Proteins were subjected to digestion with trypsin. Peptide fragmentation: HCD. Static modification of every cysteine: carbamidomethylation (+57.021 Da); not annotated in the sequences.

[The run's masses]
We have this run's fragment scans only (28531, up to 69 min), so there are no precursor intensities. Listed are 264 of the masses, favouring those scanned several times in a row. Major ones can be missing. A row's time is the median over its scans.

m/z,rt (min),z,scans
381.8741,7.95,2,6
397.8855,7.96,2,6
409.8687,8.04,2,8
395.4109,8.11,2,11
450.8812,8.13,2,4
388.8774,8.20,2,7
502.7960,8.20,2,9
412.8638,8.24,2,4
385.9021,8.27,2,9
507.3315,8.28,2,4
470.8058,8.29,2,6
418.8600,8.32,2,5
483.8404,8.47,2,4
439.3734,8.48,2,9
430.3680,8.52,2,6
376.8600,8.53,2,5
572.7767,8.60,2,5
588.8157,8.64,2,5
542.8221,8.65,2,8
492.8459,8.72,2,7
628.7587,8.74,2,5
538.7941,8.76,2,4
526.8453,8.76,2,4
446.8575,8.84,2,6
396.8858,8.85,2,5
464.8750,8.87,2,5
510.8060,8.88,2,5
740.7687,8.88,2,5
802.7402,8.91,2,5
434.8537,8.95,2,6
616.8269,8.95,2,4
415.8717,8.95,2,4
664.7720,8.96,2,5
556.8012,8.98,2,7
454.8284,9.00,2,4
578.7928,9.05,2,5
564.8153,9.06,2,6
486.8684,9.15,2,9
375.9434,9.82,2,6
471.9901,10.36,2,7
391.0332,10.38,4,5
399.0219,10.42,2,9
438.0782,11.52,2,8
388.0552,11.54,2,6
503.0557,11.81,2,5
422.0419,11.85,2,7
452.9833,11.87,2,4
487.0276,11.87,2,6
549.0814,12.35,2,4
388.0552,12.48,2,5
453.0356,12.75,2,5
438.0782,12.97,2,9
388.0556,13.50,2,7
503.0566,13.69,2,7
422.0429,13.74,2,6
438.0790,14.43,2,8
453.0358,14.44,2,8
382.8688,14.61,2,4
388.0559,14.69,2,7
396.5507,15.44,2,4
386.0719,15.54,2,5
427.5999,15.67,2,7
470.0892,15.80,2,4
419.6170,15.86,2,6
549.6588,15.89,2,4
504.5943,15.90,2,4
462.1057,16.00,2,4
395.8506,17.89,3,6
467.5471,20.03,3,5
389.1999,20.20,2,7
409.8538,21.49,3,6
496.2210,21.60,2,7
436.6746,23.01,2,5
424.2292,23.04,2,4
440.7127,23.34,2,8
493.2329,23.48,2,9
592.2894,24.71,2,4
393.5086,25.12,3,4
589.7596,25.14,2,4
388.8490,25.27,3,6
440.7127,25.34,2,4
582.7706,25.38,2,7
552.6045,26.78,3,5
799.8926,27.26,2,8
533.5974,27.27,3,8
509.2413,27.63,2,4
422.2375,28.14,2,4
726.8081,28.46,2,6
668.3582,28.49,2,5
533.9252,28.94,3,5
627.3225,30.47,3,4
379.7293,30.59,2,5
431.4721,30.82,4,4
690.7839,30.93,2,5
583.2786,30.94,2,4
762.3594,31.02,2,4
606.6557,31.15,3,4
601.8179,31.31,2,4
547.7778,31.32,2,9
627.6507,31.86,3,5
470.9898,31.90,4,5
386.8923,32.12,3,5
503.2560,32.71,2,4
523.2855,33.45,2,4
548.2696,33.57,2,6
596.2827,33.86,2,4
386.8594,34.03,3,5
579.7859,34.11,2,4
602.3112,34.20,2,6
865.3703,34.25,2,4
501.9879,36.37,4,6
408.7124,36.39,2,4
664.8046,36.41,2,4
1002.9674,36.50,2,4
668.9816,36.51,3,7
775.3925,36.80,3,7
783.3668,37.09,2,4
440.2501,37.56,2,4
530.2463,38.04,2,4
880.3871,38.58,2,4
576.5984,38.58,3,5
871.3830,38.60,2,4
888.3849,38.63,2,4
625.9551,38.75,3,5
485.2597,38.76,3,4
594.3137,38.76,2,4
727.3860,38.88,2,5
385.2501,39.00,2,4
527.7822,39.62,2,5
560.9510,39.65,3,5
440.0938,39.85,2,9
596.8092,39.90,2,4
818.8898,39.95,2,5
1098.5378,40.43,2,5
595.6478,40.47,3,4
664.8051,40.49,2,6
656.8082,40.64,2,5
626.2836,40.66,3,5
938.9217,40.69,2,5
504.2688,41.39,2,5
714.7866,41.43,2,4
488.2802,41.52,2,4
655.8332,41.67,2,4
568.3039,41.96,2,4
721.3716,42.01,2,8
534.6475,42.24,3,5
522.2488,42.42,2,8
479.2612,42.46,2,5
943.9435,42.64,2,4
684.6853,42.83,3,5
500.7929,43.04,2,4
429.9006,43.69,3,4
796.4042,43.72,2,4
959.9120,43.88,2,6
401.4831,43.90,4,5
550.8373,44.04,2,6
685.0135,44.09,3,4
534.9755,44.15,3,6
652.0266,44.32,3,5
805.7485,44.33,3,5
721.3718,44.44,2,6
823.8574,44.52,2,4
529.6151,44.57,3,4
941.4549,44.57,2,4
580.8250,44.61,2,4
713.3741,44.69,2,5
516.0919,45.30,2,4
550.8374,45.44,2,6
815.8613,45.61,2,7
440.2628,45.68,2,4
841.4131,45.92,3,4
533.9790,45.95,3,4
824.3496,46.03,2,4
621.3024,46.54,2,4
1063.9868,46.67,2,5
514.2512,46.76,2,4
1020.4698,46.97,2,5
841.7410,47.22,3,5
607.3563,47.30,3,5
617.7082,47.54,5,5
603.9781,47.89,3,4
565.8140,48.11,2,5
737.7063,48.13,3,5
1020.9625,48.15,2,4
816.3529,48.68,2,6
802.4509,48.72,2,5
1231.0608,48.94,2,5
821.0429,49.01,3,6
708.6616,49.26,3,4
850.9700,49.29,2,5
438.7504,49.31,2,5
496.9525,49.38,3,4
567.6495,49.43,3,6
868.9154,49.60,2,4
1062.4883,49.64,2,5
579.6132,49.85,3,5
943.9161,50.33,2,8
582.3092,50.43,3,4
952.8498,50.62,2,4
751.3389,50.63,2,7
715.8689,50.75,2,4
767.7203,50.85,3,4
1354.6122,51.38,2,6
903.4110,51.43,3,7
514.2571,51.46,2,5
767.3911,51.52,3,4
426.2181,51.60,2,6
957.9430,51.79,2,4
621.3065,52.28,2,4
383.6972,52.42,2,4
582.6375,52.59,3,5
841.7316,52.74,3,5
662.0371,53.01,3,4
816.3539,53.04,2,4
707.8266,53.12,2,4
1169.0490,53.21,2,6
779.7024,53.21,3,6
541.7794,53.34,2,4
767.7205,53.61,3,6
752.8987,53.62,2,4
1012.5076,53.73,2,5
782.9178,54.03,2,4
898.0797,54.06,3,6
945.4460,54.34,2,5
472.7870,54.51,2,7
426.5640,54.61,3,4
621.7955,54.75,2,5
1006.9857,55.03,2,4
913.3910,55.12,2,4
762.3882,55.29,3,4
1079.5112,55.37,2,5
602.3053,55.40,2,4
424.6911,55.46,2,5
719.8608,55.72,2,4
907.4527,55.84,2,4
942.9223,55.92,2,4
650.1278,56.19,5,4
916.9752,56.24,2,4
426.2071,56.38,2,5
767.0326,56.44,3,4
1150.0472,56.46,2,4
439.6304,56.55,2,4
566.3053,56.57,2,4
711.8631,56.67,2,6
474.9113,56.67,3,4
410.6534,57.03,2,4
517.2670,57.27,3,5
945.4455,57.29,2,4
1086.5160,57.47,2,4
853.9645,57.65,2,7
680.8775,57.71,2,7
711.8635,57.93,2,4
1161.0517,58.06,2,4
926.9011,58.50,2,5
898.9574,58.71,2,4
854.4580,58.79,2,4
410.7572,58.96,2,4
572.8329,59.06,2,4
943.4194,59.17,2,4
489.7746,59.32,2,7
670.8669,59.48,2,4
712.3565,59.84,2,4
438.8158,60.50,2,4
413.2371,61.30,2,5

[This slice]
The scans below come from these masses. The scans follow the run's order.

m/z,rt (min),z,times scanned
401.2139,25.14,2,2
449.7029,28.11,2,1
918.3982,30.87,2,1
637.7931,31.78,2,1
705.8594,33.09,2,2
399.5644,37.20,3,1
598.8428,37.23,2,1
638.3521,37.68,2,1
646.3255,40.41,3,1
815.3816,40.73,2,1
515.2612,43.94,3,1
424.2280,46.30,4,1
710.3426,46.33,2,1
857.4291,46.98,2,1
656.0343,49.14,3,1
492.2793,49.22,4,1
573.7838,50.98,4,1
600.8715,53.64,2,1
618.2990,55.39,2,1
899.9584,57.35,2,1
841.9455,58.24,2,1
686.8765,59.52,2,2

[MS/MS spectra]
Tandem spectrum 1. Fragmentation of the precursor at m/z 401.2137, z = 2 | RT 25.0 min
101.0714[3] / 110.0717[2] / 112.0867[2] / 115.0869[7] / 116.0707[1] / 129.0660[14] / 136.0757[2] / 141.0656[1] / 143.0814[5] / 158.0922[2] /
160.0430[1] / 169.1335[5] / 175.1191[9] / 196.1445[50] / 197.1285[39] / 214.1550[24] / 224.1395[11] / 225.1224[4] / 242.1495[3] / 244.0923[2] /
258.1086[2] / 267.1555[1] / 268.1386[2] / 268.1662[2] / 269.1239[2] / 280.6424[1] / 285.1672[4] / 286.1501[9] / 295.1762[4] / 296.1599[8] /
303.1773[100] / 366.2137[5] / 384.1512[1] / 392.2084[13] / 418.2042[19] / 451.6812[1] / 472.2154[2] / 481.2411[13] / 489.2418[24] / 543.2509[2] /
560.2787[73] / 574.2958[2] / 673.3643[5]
Marked peaks: [(303.18, "y2"), (560.28, "y5"), (489.24, "y4"), (214.16, "a2"), (418.20, "y3"), (392.21, "parent-H2O 2+"), (481.24, "b5-H2O"), (224.14, "b2-H2O"), (175.12, "y1"), (286.15, "y2-NH3"), (296.16, "b3-NH3"), (115.09, "AA-CO internal"), (143.08, "AA internal"), (366.21, "b4-H2O"), (673.36, "y6"), (295.18, "b3-H2O"), (285.17, "y2-H2O"), (225.12, "b2-NH3"), (101.07, "a1"), (242.15, "b2"), (543.25, "y5-NH3"), (158.09, "y1-NH3"), (472.22, "y4-NH3"), (258.11, "AAD internal"), (244.09, "DQ internal"), (112.09, "immonium R-NH3"), (280.64, "y5 2+")]
Assignment: QIAADQR - 0.99

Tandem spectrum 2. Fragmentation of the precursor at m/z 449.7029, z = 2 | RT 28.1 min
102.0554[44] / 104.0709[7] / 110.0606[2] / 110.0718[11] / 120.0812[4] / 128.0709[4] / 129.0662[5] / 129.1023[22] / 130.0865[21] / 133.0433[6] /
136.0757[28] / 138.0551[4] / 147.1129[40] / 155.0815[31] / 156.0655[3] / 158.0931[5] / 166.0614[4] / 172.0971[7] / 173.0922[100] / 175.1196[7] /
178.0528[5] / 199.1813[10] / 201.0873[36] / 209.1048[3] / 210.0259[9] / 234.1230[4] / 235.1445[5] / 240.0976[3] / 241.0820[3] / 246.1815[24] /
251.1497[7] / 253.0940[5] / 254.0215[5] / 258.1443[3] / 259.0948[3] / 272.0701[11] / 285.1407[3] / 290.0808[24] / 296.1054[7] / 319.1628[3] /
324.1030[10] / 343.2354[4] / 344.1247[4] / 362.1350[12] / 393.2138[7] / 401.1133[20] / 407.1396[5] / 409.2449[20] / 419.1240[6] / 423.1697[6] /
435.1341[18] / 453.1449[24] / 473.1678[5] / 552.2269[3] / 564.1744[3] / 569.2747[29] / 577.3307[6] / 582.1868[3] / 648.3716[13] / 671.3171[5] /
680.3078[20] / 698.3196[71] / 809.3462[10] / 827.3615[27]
Marked peaks: [(173.09, "a2"), (698.32, "y5"), (102.06, "immonium E"), (147.11, "y1"), (201.09, "b2"), (569.27, "y4"), (136.08, "immonium Y"), (827.36, "y6"), (246.18, "y2"), (290.08, "EC internal"), (453.14, "ECY internal"), (129.10, "y1-H2O"), (130.09, "y1-NH3"), (409.24, "y3"), (680.31, "y5-H2O"), (401.11, "EEC-H2O internal"), (435.13, "ECY-H2O internal"), (272.07, "EC-H2O internal"), (809.35, "y6-H2O"), (324.10, "CY internal"), (296.11, "CY-CO internal"), (133.04, "immonium C(cam)"), (423.17, "CYV internal"), (419.12, "EEC internal"), (285.14, "y4 2+"), (241.08, "EE-H2O internal"), (582.19, "EECY internal"), (259.09, "EE internal")]
Assignment: AEECYVK - 0.98

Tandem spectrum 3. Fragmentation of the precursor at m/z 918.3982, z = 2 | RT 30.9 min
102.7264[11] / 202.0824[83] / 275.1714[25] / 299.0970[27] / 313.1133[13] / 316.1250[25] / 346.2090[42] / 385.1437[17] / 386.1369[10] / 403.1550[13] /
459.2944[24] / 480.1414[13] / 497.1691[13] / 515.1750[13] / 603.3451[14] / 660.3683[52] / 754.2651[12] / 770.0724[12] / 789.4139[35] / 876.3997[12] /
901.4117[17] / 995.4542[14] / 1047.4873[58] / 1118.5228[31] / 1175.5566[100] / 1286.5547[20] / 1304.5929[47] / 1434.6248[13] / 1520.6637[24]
Marked peaks: [(1175.56, "y12"), (202.08, "b2"), (1047.49, "y10"), (660.37, "y7"), (1304.59, "y13"), (346.21, "y3"), (789.41, "y8"), (1118.52, "y11"), (299.10, "b3-NH3"), (316.13, "b3"), (275.17, "y2"), (1520.66, "y15"), (459.29, "y4"), (385.14, "b4-H2O"), (901.41, "y9-NH3"), (603.35, "y6"), (515.18, "b5-NH3"), (403.16, "b4"), (386.14, "b4-NH3")]
Assignment: SNNSEEGAEEEGGSLAQK - 0.99

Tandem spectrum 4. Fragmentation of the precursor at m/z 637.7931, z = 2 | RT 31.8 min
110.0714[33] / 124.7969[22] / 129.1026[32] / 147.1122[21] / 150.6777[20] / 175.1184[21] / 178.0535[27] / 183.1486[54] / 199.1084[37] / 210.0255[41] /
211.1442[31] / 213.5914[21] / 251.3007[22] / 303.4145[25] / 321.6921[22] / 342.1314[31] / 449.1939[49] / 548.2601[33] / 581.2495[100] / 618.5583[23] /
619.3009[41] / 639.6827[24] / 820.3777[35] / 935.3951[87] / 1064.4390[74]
Marked peaks: [(581.25, "y11 2+"), (935.40, "y9"), (1064.44, "y10"), (183.15, "a2"), (449.19, "y4"), (619.30, "y6"), (820.38, "y8"), (548.26, "y5"), (211.14, "b2"), (342.13, "PED internal"), (175.12, "y1")]
Assignment: LPEDSNAVCGGR - 0.99

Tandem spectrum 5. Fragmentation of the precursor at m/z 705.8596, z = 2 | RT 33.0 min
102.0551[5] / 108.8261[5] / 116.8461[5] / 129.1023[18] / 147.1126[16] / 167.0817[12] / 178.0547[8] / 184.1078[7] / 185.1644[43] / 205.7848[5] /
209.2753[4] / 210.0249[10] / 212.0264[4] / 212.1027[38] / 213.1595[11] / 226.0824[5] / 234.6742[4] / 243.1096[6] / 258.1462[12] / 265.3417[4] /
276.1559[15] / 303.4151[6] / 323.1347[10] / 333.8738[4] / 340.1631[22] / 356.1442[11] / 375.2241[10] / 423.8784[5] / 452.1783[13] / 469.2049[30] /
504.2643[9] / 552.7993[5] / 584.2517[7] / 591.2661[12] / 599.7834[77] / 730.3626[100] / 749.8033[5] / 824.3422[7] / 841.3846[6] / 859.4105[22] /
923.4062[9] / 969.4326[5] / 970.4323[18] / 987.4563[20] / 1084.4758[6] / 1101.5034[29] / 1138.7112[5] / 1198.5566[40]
Marked peaks: [(730.36, "y6"), (599.78, "y10 2+"), (185.16, "a2"), (1198.56, "y10"), (212.10, "PN internal"), (469.20, "PNQE internal"), (1101.50, "y9"), (340.16, "PNQ internal"), (859.41, "y7"), (987.46, "y8"), (129.10, "y1-H2O"), (970.43, "y8-NH3"), (147.11, "y1"), (276.16, "y2"), (258.15, "y2-H2O"), (591.27, "y10-NH3 2+"), (356.14, "EPE internal"), (213.16, "b2"), (375.22, "y3"), (504.26, "y4"), (184.11, "PN-CO internal"), (584.25, "PEEVE internal"), (841.38, "y7-H2O"), (243.11, "NQ internal"), (1084.48, "y9-NH3"), (102.06, "immonium E")]
Assignment: IVPNQEPEEVEK - 0.75; or LVPNQEPEEVEK - 0.25
These differ only by I and L, which have the same mass.

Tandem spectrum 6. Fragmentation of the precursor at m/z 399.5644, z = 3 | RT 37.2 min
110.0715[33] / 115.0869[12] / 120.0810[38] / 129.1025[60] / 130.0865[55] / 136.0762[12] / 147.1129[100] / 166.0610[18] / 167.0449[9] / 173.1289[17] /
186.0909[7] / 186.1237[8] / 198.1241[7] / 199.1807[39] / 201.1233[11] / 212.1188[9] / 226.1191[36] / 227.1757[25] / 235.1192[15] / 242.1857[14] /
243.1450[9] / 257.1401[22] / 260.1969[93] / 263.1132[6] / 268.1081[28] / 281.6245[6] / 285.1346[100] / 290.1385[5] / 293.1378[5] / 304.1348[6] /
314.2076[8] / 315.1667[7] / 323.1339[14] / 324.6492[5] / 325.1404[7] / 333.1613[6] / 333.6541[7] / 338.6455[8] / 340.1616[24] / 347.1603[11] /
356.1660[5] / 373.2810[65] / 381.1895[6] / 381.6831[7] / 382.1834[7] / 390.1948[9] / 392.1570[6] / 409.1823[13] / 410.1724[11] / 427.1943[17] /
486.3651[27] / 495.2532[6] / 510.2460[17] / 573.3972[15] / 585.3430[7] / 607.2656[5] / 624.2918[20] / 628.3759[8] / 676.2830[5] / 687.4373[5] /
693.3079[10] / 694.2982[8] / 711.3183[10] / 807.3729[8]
Marked peaks: [(147.11, "y1"), (285.13, "b2"), (260.20, "y2"), (373.28, "y3"), (129.10, "y1-H2O"), (130.09, "y1-NH3"), (199.18, "LI-CO internal"), (120.08, "immonium F"), (226.12, "PQ internal"), (110.07, "immonium H"), (486.37, "y4"), (227.18, "LI internal"), (340.16, "PQN internal"), (257.14, "a2"), (624.29, "b5"), (173.13, "SL-CO internal"), (427.19, "PQNS internal"), (510.25, "b4"), (235.12, "HP internal"), (573.40, "y5"), (242.19, "y2-H2O"), (201.12, "SL internal"), (347.16, "b6-H2O 2+"), (711.32, "b6"), (693.31, "b6-H2O"), (807.37, "b7-NH3"), (694.30, "b6-NH3"), (314.21, "SLI internal"), (198.12, "PQ-CO internal"), (382.18, "b3"), (315.17, "NSL internal"), (304.13, "b5-NH3 2+"), (687.44, "y6"), (356.17, "b6 2+"), (607.27, "b5-NH3")]
Assignment: FHPQNSLILK - 0.99

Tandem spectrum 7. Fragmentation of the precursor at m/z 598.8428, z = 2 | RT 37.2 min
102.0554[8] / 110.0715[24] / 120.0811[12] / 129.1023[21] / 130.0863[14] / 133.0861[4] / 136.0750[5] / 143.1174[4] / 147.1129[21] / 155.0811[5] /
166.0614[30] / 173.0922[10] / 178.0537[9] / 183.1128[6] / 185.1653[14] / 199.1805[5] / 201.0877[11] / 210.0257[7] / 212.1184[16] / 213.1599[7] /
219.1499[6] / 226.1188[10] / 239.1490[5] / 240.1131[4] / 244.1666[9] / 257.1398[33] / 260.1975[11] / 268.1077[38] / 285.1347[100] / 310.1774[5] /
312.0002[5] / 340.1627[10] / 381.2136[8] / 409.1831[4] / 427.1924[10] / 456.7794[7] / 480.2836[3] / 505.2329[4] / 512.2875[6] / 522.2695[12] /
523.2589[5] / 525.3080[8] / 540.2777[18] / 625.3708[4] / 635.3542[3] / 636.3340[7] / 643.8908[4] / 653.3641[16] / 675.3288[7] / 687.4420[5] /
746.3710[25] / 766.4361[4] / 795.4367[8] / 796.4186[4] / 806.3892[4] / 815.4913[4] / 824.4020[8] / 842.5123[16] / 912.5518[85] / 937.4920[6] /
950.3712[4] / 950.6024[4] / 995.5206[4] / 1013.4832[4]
Same neutral mass as scan 6, in a different charge state and at about the same time. The peaks in common include scan 6's b2, y1, y2 and y6.
Marked peaks: [(285.13, "b2"), (912.55, "y8"), (257.14, "a2"), (110.07, "immonium H"), (129.10, "y1-H2O"), (147.11, "y1"), (540.28, "PQNSL internal"), (653.36, "PQNSLI internal"), (130.09, "y1-NH3"), (120.08, "immonium F"), (260.20, "y2"), (427.19, "PQNS internal"), (226.12, "PQ internal"), (340.16, "PQN internal"), (824.40, "b7"), (525.31, "y9 2+"), (456.78, "y8 2+"), (937.49, "b8"), (687.44, "y6"), (815.49, "y7"), (806.39, "b7-H2O")]
Assignment: FHPQNSLILK - 0.99

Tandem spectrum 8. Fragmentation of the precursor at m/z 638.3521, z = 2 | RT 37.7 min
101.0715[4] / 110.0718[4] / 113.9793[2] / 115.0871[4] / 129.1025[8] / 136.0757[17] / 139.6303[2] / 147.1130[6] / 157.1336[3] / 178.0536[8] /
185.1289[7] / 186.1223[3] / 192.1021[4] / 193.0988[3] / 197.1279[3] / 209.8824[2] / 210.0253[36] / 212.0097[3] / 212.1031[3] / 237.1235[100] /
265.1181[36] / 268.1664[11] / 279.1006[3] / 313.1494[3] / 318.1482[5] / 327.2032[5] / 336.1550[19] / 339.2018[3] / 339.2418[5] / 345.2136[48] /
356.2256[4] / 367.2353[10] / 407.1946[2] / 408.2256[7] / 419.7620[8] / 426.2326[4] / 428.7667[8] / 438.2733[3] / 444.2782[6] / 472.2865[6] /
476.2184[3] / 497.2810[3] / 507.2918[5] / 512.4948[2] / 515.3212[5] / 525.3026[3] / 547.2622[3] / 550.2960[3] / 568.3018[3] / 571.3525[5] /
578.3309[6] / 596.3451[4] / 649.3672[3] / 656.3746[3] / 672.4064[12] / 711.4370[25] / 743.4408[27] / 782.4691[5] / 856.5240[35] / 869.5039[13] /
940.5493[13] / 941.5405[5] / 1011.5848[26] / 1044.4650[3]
Marked peaks: [(237.12, "a2"), (345.21, "y3"), (265.12, "b2"), (1011.58, "y11"), (711.44, "y7"), (336.16, "b3"), (136.08, "immonium Y"), (940.55, "y10"), (869.50, "y9"), (268.17, "APV internal"), (367.24, "PVAV internal"), (129.10, "y1-H2O"), (147.11, "y1"), (444.28, "y4"), (782.47, "y8"), (515.32, "y5"), (327.20, "y3-H2O"), (318.15, "b3-H2O"), (356.23, "y7 2+"), (476.22, "b5-H2O"), (197.13, "PV internal"), (339.20, "APVA internal"), (497.28, "y11-H2O 2+"), (407.19, "b4")]
Assignment: TYAASAPVAVPTK - 0.99

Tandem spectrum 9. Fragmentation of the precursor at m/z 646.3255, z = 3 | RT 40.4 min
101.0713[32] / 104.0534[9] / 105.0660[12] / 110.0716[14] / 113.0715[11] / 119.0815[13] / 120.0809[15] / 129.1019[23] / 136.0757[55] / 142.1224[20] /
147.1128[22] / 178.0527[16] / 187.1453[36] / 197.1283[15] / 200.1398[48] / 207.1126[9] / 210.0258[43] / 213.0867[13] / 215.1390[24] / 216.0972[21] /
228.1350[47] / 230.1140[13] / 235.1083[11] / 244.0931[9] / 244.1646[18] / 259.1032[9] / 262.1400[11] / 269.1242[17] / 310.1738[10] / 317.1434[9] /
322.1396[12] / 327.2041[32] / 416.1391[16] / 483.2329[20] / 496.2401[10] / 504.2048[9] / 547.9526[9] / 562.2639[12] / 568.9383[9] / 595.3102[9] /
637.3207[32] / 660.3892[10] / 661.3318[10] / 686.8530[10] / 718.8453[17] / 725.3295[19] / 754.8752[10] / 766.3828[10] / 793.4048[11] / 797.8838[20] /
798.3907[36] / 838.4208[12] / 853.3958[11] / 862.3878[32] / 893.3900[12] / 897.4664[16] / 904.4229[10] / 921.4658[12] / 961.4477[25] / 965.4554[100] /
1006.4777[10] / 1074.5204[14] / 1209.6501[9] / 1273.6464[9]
Marked peaks: [(136.08, "immonium Y"), (187.15, "a2"), (798.39, "y7-CH4SO"), (101.07, "immonium Q"), (862.39, "y7"), (637.32, "y11 2+"), (961.45, "y8"), (215.14, "b2"), (129.10, "y1-H2O"), (147.11, "y1"), (797.88, "y14 2+"), (725.33, "y6"), (244.16, "y2"), (718.85, "y12 2+"), (197.13, "b2-H2O"), (110.07, "immonium H"), (1074.52, "y9"), (562.26, "y5"), (322.14, "SAY internal"), (853.40, "y15-NH3 2+"), (661.33, "y6-CH4SO"), (686.85, "y12-CH4SO 2+"), (104.05, "immonium M"), (1273.65, "y11"), (317.14, "TQS internal")]
Assignment: ITQSAYAQIVHYGM[+15.9949]NPK - 0.99

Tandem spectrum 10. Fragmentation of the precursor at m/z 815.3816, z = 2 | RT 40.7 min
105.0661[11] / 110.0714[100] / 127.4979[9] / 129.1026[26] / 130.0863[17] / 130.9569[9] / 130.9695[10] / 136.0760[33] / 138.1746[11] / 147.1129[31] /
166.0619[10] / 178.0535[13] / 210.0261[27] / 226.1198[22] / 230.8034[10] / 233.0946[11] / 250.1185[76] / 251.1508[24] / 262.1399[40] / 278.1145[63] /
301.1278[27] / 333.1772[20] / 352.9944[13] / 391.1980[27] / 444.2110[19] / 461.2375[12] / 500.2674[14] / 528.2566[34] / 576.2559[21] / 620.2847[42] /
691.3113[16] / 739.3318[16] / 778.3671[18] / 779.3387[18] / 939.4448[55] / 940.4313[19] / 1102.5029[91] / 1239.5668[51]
Marked peaks: [(110.07, "immonium H"), (1102.50, "y9"), (250.12, "a2"), (278.11, "b2"), (939.44, "y8"), (1239.57, "y10"), (620.28, "y10 2+"), (262.14, "y2"), (528.26, "b4"), (136.08, "immonium Y"), (147.11, "y1"), (301.13, "HY internal"), (391.20, "b3"), (129.10, "y1-H2O"), (251.15, "LH internal"), (576.26, "y5"), (333.18, "y3"), (444.21, "y4-NH3"), (130.09, "y1-NH3"), (739.33, "y6"), (691.31, "b5"), (461.24, "y4")]
Assignment: NYLHYSLYDQADK - 0.99

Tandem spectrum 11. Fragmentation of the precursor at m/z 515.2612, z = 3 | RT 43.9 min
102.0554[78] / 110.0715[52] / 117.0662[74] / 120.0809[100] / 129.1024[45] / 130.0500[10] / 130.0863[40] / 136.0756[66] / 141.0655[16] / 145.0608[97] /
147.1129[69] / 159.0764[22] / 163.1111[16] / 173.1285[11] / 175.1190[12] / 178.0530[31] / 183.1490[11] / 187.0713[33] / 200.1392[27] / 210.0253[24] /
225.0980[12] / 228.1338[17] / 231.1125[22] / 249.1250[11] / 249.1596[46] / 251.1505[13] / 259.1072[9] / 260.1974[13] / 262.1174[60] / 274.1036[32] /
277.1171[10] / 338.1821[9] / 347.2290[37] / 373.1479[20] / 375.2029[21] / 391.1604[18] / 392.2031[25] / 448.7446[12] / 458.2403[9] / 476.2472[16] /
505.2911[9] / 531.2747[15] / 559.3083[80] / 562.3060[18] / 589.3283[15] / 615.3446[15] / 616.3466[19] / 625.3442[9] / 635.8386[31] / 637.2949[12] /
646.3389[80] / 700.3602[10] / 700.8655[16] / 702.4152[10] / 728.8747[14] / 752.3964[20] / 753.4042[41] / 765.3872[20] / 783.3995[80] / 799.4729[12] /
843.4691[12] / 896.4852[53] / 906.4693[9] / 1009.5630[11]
Marked peaks: [(120.08, "immonium F"), (145.06, "b2"), (783.40, "y7"), (559.31, "y5"), (646.34, "y6"), (102.06, "immonium E"), (117.07, "a2"), (147.11, "y1"), (262.12, "FN internal"), (896.49, "y8"), (110.07, "immonium H"), (129.10, "y1-H2O"), (130.09, "y1-NH3"), (347.23, "y3"), (187.07, "GE internal"), (274.10, "b3"), (635.84, "y11 2+"), (200.14, "NI-CO internal"), (392.20, "y7 2+"), (159.08, "GE-CO internal"), (375.20, "FNI internal"), (765.39, "y7-H2O"), (373.15, "EFN-H2O internal"), (391.16, "EFN internal"), (562.31, "y10 2+"), (228.13, "NI internal"), (700.87, "y12 2+ M+1"), (728.87, "y13 2+"), (260.20, "y2"), (251.15, "LH internal"), (225.10, "HS internal"), (448.74, "y8 2+"), (1009.56, "y9"), (249.13, "EF-CO internal"), (277.12, "EF internal"), (700.36, "y12 2+"), (505.29, "y9 2+"), (259.11, "EF-H2O internal"), (338.18, "LHS internal")]
Assignment: SGEFNILHSPDSLK - 0.99

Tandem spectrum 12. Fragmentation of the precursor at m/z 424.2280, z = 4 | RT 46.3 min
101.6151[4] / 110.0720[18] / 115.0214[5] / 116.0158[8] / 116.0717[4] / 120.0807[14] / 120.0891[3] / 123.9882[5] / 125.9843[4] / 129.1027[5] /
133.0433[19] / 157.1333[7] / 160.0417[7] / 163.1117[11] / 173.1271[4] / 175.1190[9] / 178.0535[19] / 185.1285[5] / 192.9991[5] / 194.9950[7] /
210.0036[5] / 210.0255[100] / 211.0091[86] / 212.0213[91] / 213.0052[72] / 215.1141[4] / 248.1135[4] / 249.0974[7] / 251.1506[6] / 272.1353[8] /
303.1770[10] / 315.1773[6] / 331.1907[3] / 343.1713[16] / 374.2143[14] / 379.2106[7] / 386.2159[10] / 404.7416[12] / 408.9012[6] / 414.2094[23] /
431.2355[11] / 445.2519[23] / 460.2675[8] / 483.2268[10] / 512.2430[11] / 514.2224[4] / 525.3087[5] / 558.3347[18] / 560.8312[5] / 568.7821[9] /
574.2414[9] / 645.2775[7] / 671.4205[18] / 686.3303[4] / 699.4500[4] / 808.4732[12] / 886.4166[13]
Marked peaks: [(445.25, "y5"), (414.21, "b4"), (133.04, "immonium C(cam)"), (558.33, "y6"), (671.42, "y7"), (110.07, "immonium H"), (343.17, "b3"), (374.21, "y4"), (886.42, "b8"), (808.47, "y8"), (404.74, "y8 2+"), (512.24, "b9 2+"), (386.22, "a4"), (303.18, "y3"), (574.24, "b5"), (568.78, "b10 2+"), (175.12, "y1"), (272.14, "b2"), (379.21, "LQH internal"), (645.28, "b6"), (315.18, "a3"), (525.31, "y10 2+"), (560.83, "y11 2+"), (215.11, "y2-NH3")]
Assignment: RDAACALQHLLAAAGR - 0.99

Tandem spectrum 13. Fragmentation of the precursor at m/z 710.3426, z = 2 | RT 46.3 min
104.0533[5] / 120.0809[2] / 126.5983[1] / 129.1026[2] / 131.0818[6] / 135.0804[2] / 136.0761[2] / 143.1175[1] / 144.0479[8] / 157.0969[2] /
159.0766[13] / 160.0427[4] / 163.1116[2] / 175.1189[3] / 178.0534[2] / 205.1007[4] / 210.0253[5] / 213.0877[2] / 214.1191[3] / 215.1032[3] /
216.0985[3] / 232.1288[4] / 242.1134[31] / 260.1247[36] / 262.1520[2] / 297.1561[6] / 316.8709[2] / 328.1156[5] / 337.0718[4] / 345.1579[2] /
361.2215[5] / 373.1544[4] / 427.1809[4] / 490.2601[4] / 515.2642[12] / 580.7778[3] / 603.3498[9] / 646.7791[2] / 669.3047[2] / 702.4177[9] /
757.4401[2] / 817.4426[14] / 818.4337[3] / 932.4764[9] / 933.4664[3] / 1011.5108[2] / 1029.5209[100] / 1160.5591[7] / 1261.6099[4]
Marked peaks: [(1029.52, "y9"), (260.12, "b3"), (242.11, "b3-H2O"), (817.44, "y7"), (159.08, "b2"), (515.26, "y9 2+"), (603.35, "y5"), (932.48, "y8"), (702.42, "y6"), (1160.56, "y10"), (131.08, "a2"), (104.05, "immonium M"), (361.22, "y3"), (328.12, "PDD internal"), (373.15, "b4-H2O"), (490.26, "y4"), (427.18, "PDDV internal"), (232.13, "a3"), (1261.61, "y11"), (175.12, "y1"), (215.10, "DV internal"), (580.78, "y10 2+"), (1011.51, "y9-H2O"), (213.09, "PD internal"), (262.15, "y2"), (669.30, "PDDVLE internal")]
Assignment: SATMPDDVLEVSR - 0.99

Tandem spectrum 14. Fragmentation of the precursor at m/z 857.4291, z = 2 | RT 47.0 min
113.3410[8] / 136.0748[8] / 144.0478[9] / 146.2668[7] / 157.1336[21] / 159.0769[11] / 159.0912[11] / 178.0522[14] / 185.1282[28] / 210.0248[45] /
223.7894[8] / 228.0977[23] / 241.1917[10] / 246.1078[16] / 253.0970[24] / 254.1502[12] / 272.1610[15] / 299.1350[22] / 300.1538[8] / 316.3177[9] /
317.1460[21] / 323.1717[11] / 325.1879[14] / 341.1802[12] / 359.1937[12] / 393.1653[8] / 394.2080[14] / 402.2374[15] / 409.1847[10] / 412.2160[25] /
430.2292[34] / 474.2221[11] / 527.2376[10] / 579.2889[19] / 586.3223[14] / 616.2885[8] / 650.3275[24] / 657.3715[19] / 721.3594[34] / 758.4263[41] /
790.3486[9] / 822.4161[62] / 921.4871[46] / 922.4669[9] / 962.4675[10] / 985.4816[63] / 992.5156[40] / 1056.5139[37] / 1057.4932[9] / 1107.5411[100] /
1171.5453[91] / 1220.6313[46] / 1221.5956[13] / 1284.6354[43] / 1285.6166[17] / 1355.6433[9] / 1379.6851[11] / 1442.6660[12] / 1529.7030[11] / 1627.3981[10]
Marked peaks: [(1107.54, "y11-CH4SO"), (1171.55, "y11"), (985.48, "y9"), (822.42, "y8"), (1220.63, "y12-CH4SO"), (1284.64, "y12"), (992.52, "y10-CH4SO"), (1056.51, "y10"), (721.36, "y7"), (430.23, "b5"), (185.13, "b2"), (412.22, "b5-H2O"), (650.33, "y6"), (228.10, "ASS-H2O internal"), (157.13, "a2"), (317.15, "ASSA internal"), (657.37, "y7-CH4SO"), (579.29, "y5"), (246.11, "ASS internal"), (402.24, "a5"), (272.16, "b3"), (359.19, "b4"), (254.15, "b3-H2O"), (1442.67, "y14"), (341.18, "b4-H2O"), (159.08, "AS internal"), (1529.70, "y15"), (409.18, "y3"), (1355.64, "y13"), (136.07, "immonium Y"), (300.15, "AID internal")]
Assignment: LASSAIDAYTAAAVM[+15.9949]SR - 0.99

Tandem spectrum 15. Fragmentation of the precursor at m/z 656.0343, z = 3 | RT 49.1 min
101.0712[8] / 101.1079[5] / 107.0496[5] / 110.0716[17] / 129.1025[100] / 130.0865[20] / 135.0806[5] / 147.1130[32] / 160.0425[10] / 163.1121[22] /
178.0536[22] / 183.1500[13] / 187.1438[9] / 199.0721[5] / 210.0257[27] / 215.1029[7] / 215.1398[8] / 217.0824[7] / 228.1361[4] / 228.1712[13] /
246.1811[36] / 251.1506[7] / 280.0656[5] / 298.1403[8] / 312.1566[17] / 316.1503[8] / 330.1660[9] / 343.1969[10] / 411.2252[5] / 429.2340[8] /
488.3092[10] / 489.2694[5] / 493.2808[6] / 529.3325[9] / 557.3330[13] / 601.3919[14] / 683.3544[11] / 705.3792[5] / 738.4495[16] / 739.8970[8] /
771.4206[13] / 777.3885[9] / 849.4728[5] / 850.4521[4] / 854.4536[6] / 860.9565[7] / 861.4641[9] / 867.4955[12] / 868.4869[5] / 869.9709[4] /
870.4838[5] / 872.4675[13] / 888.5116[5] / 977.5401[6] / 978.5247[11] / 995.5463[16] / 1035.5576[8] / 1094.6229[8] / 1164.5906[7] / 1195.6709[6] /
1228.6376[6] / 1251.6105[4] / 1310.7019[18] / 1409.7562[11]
Marked peaks: [(129.10, "y1-H2O"), (246.18, "y2"), (147.11, "y1"), (130.09, "y1-NH3"), (1310.70, "y11"), (312.16, "DTI-H2O internal"), (110.07, "immonium H"), (995.55, "y8"), (738.45, "y6"), (601.39, "y5"), (557.33, "b5"), (872.47, "b8"), (228.17, "b2"), (771.42, "b7"), (867.50, "y7"), (978.52, "y8-NH3"), (683.35, "b12 2+"), (1409.76, "y12"), (488.31, "y4"), (343.20, "b3"), (861.46, "y15-NH3 2+"), (529.33, "a5"), (187.14, "TI-CO internal"), (330.17, "DTI internal"), (316.15, "VDT internal"), (101.07, "immonium Q"), (1094.62, "y9"), (739.90, "b13 2+"), (429.23, "VDTI internal"), (215.14, "TI internal"), (298.14, "VDT-H2O internal"), (860.96, "b15 2+"), (251.15, "HL internal"), (215.10, "VD internal"), (217.08, "DT internal"), (1195.67, "y10"), (493.28, "EHLI internal"), (854.45, "b8-H2O"), (1228.64, "b11"), (977.54, "y8-H2O"), (101.11, "a1"), (705.38, "y12 2+"), (489.27, "y8-H2O 2+"), (849.47, "y7-H2O"), (199.07, "DT-H2O internal"), (869.97, "y15 2+"), (228.14, "VQ internal")]
Assignment: KVDTIVDTVQEHLIEVK - 0.99

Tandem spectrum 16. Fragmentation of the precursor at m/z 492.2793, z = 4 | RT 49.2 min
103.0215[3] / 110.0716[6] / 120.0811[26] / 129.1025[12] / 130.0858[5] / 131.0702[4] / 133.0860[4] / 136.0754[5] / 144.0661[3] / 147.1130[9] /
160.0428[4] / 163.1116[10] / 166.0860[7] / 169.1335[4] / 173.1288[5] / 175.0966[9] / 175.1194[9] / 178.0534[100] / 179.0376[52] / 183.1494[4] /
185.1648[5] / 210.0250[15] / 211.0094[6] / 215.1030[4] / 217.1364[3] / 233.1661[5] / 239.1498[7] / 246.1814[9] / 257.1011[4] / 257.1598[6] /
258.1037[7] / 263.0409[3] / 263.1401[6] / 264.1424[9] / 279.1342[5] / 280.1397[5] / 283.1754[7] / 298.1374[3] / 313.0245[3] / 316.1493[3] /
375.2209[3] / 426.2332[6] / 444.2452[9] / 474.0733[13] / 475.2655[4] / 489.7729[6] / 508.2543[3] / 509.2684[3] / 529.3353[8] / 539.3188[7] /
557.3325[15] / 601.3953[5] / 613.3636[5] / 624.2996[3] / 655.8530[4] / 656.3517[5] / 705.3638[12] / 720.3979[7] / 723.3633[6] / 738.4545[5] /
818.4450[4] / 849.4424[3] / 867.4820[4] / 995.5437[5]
Same neutral mass as scan 15, at another charge and at about the same time. The peaks in common include scan 15's b5, y1, y2, y5, y6, y7 and y8.
Marked peaks: [(557.33, "b5"), (129.10, "y1-H2O"), (246.18, "y2"), (147.11, "y1"), (444.25, "b4"), (529.34, "a5"), (539.32, "b5-H2O"), (489.77, "y8-NH3 2+"), (110.07, "immonium H"), (426.23, "b4-H2O"), (130.09, "y1-NH3"), (738.45, "y6"), (656.35, "y11 2+ M+1"), (995.54, "y8"), (601.40, "y5"), (655.85, "y11 2+"), (867.48, "y7"), (375.22, "y3")]
Assignment: KVDTIVDTVQEHLIEVK - 0.99

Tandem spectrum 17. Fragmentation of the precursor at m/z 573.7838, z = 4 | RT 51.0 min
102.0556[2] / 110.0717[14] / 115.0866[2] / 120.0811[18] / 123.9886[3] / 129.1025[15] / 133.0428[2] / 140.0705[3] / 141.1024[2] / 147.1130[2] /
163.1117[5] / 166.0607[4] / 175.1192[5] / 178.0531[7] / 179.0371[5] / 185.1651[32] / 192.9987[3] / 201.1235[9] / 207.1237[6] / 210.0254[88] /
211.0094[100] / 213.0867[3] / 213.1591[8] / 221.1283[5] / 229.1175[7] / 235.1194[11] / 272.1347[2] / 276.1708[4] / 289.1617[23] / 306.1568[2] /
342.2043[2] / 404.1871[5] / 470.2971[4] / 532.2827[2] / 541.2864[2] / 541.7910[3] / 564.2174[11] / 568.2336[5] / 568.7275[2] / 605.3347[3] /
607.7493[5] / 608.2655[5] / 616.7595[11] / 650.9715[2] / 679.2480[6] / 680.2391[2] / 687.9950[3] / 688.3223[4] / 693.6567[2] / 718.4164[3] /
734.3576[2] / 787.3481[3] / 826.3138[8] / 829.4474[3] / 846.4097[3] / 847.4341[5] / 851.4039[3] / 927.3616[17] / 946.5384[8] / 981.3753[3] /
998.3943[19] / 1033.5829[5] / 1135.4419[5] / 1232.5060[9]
Marked peaks: [(185.17, "a2"), (289.16, "y2"), (998.39, "y8"), (120.08, "immonium F"), (927.36, "y7"), (110.07, "immonium H"), (616.76, "y10 2+"), (564.22, "y4"), (1232.51, "y10"), (946.54, "b8"), (213.16, "b2"), (826.31, "y6"), (679.25, "y5"), (1135.44, "y9"), (607.75, "y10-H2O 2+"), (568.23, "y9 2+"), (404.19, "y3"), (175.12, "y1"), (470.30, "KDLL internal"), (787.35, "y13 2+"), (718.42, "b6"), (851.40, "y14 2+"), (981.38, "y8-NH3"), (102.06, "immonium E"), (342.20, "b3"), (306.16, "PHA internal"), (693.66, "y17 3+"), (272.13, "y2-NH3"), (133.04, "immonium C(cam)")]
Assignment: LVETFKDLLPHATFDCDNR as its M+1 isotope - 0.99

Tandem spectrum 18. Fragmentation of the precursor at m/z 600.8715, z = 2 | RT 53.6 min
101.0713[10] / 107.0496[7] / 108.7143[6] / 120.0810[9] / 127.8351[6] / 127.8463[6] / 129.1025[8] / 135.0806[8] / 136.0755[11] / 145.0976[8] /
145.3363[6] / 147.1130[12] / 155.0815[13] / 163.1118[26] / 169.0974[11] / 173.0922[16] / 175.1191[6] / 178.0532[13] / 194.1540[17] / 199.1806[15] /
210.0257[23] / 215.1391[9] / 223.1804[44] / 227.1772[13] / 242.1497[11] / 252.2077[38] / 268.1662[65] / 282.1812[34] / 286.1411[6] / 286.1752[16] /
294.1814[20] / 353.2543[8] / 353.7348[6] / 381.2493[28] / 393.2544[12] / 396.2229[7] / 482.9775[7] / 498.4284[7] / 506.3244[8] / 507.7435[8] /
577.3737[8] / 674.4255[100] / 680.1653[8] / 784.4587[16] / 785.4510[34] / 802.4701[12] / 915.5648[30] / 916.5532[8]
Marked peaks: [(674.43, "y6"), (268.17, "b3-H2O"), (785.45, "y7-NH3"), (282.18, "PAL internal"), (915.56, "y8"), (381.25, "b4-H2O"), (294.18, "y2"), (173.09, "b2"), (286.18, "b3"), (199.18, "IL-CO internal"), (155.08, "b2-H2O"), (227.18, "IL internal"), (393.25, "y3"), (802.47, "y7"), (147.11, "y1"), (169.10, "PA internal"), (242.15, "LQ internal"), (101.07, "immonium Q"), (120.08, "immonium F"), (215.14, "TI internal"), (129.10, "y1-H2O"), (145.10, "a2"), (577.37, "y5"), (506.32, "y4")]
Assignment: ATILQPALVFK - 0.99

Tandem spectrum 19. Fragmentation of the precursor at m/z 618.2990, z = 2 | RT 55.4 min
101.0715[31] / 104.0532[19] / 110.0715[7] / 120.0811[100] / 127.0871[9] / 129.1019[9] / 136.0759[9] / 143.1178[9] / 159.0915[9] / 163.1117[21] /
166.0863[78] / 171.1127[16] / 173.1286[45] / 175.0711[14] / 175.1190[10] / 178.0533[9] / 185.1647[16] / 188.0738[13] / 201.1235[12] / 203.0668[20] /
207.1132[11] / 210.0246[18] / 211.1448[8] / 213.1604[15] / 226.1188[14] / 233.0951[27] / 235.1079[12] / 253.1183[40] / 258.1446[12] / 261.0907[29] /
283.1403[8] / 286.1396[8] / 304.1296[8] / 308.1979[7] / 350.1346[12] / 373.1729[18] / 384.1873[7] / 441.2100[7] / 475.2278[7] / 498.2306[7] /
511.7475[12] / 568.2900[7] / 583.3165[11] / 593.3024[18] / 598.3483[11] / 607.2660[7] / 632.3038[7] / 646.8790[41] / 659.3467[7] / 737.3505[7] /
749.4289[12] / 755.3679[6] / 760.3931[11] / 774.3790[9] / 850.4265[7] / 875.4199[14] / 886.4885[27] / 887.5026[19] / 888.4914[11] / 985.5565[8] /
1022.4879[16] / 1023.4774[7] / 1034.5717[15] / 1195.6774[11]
Marked peaks: [(120.08, "immonium F"), (166.09, "y1"), (253.12, "y2"), (101.07, "immonium Q"), (593.30, "b7-H2O"), (373.17, "SGLD internal"), (235.11, "y2-H2O"), (350.13, "y3-H2O"), (258.14, "GIS internal"), (127.09, "a2"), (286.14, "GLD internal"), (283.14, "b3"), (441.21, "b5"), (737.35, "b9-H2O"), (498.23, "b6"), (384.19, "b4"), (607.27, "y6-H2O"), (755.37, "b9")]
Assignment: GPQTGGISGLDSF - 0.99

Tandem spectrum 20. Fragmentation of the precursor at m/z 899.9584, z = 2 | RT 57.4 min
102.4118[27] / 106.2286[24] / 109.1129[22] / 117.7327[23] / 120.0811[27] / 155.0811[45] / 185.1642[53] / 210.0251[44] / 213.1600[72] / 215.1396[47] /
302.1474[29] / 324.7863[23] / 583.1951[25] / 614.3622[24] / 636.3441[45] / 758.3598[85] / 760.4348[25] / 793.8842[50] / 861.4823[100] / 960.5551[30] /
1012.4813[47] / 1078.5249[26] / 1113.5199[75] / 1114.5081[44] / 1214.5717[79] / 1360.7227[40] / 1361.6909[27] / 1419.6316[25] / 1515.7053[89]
Marked peaks: [(1515.71, "y13"), (758.36, "y13 2+"), (1214.57, "y10"), (1113.52, "y9"), (213.16, "b2"), (185.16, "a2"), (793.88, "y14 2+"), (1012.48, "y8"), (155.08, "PG internal"), (636.34, "y5"), (302.15, "PGF internal"), (120.08, "immonium F")]
Assignment: VIAPGFTTNFDQFVSR - 0.90

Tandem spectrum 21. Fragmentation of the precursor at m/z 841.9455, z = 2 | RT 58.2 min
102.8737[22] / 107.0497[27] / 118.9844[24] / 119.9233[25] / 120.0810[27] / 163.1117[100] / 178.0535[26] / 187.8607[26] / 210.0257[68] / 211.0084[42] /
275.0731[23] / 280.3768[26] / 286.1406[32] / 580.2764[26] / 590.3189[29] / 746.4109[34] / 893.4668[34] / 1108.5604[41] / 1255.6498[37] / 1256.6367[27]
Marked peaks: [(1108.56, "y10"), (1255.65, "y11"), (893.47, "y8"), (746.41, "y7"), (590.32, "y5"), (120.08, "immonium F")]
Assignment: LNSLFSQFGVITNSR - 0.90

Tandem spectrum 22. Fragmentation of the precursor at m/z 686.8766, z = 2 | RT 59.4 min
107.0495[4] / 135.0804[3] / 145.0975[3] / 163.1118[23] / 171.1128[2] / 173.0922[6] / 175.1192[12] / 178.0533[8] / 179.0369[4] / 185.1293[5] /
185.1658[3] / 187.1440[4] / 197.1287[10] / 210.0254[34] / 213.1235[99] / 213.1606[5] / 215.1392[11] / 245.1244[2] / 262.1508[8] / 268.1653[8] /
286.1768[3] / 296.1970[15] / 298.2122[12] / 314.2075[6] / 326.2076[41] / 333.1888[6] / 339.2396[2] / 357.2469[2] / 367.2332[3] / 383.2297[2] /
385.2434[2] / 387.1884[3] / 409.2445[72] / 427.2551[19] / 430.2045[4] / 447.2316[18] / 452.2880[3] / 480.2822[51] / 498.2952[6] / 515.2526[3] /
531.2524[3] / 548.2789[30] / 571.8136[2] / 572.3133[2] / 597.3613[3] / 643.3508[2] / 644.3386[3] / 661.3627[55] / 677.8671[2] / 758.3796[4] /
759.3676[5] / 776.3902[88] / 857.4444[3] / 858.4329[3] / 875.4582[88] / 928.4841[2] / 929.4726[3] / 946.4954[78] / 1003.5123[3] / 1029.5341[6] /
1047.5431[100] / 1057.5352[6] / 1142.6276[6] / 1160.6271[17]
Marked peaks: [(1047.54, "y10"), (213.12, "b2"), (776.39, "y7"), (875.46, "y8"), (946.50, "y9"), (409.24, "b4-H2O"), (661.36, "y6"), (480.28, "b5-H2O"), (326.21, "b3"), (548.28, "y5"), (427.26, "b4"), (447.23, "y4"), (1160.63, "y11"), (296.20, "VLT-H2O internal"), (298.21, "a3"), (175.12, "y1"), (215.14, "LT internal"), (197.13, "LT-H2O internal"), (262.15, "y2"), (268.17, "LTA-H2O internal"), (1029.53, "y10-H2O"), (314.21, "VLT internal"), (173.09, "TA internal"), (1142.63, "y11-H2O"), (498.30, "b5"), (333.19, "y3"), (185.13, "a2"), (213.16, "VL internal"), (759.37, "y7-NH3"), (187.14, "LT-CO internal"), (430.20, "y4-NH3"), (758.38, "y7-H2O"), (387.19, "TAVD internal"), (644.34, "y6-NH3"), (858.43, "y8-NH3"), (145.10, "TA-CO internal"), (857.44, "y8-H2O"), (597.36, "b6"), (185.17, "VL-CO internal"), (531.25, "y5-NH3"), (929.47, "y9-NH3"), (286.18, "LTA internal"), (643.35, "y6-H2O"), (572.31, "y11-H2O 2+ M+1"), (245.12, "y2-NH3"), (171.11, "AV internal"), (928.48, "y9-H2O"), (571.81, "y11-H2O 2+"), (677.87, "parent-H2O 2+"), (385.24, "VLTA internal")]
Assignment: [+42.0106]-AVLTAVDLTNASR - 0.99

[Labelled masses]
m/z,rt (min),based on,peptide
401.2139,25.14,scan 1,QIAADQR
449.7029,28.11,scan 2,AEECYVK
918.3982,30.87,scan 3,SNNSEEGAEEEGGSLAQK
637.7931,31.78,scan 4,LPEDSNAVCGGR
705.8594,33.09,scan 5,IVPNQEPEEVEK (I or L uncertain)
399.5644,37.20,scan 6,FHPQNSLILK
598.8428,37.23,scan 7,FHPQNSLILK
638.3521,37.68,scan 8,TYAASAPVAVPTK
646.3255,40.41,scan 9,ITQSAYAQIVHYGM[+15.9949]NPK
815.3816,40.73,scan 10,NYLHYSLYDQADK
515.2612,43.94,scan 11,SGEFNILHSPDSLK
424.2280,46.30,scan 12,RDAACALQHLLAAAGR
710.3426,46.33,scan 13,SATMPDDVLEVSR
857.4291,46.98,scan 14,LASSAIDAYTAAAVM[+15.9949]SR
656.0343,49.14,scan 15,KVDTIVDTVQEHLIEVK
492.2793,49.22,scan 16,KVDTIVDTVQEHLIEVK
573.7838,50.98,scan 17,LVETFKDLLPHATFDCDNR as its M+1 isotope
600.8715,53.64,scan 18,ATILQPALVFK
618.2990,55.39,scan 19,GPQTGGISGLDSF
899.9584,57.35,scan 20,VIAPGFTTNFDQFVSR
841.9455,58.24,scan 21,LNSLFSQFGVITNSR
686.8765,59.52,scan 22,[+42.0106]-AVLTAVDLTNASR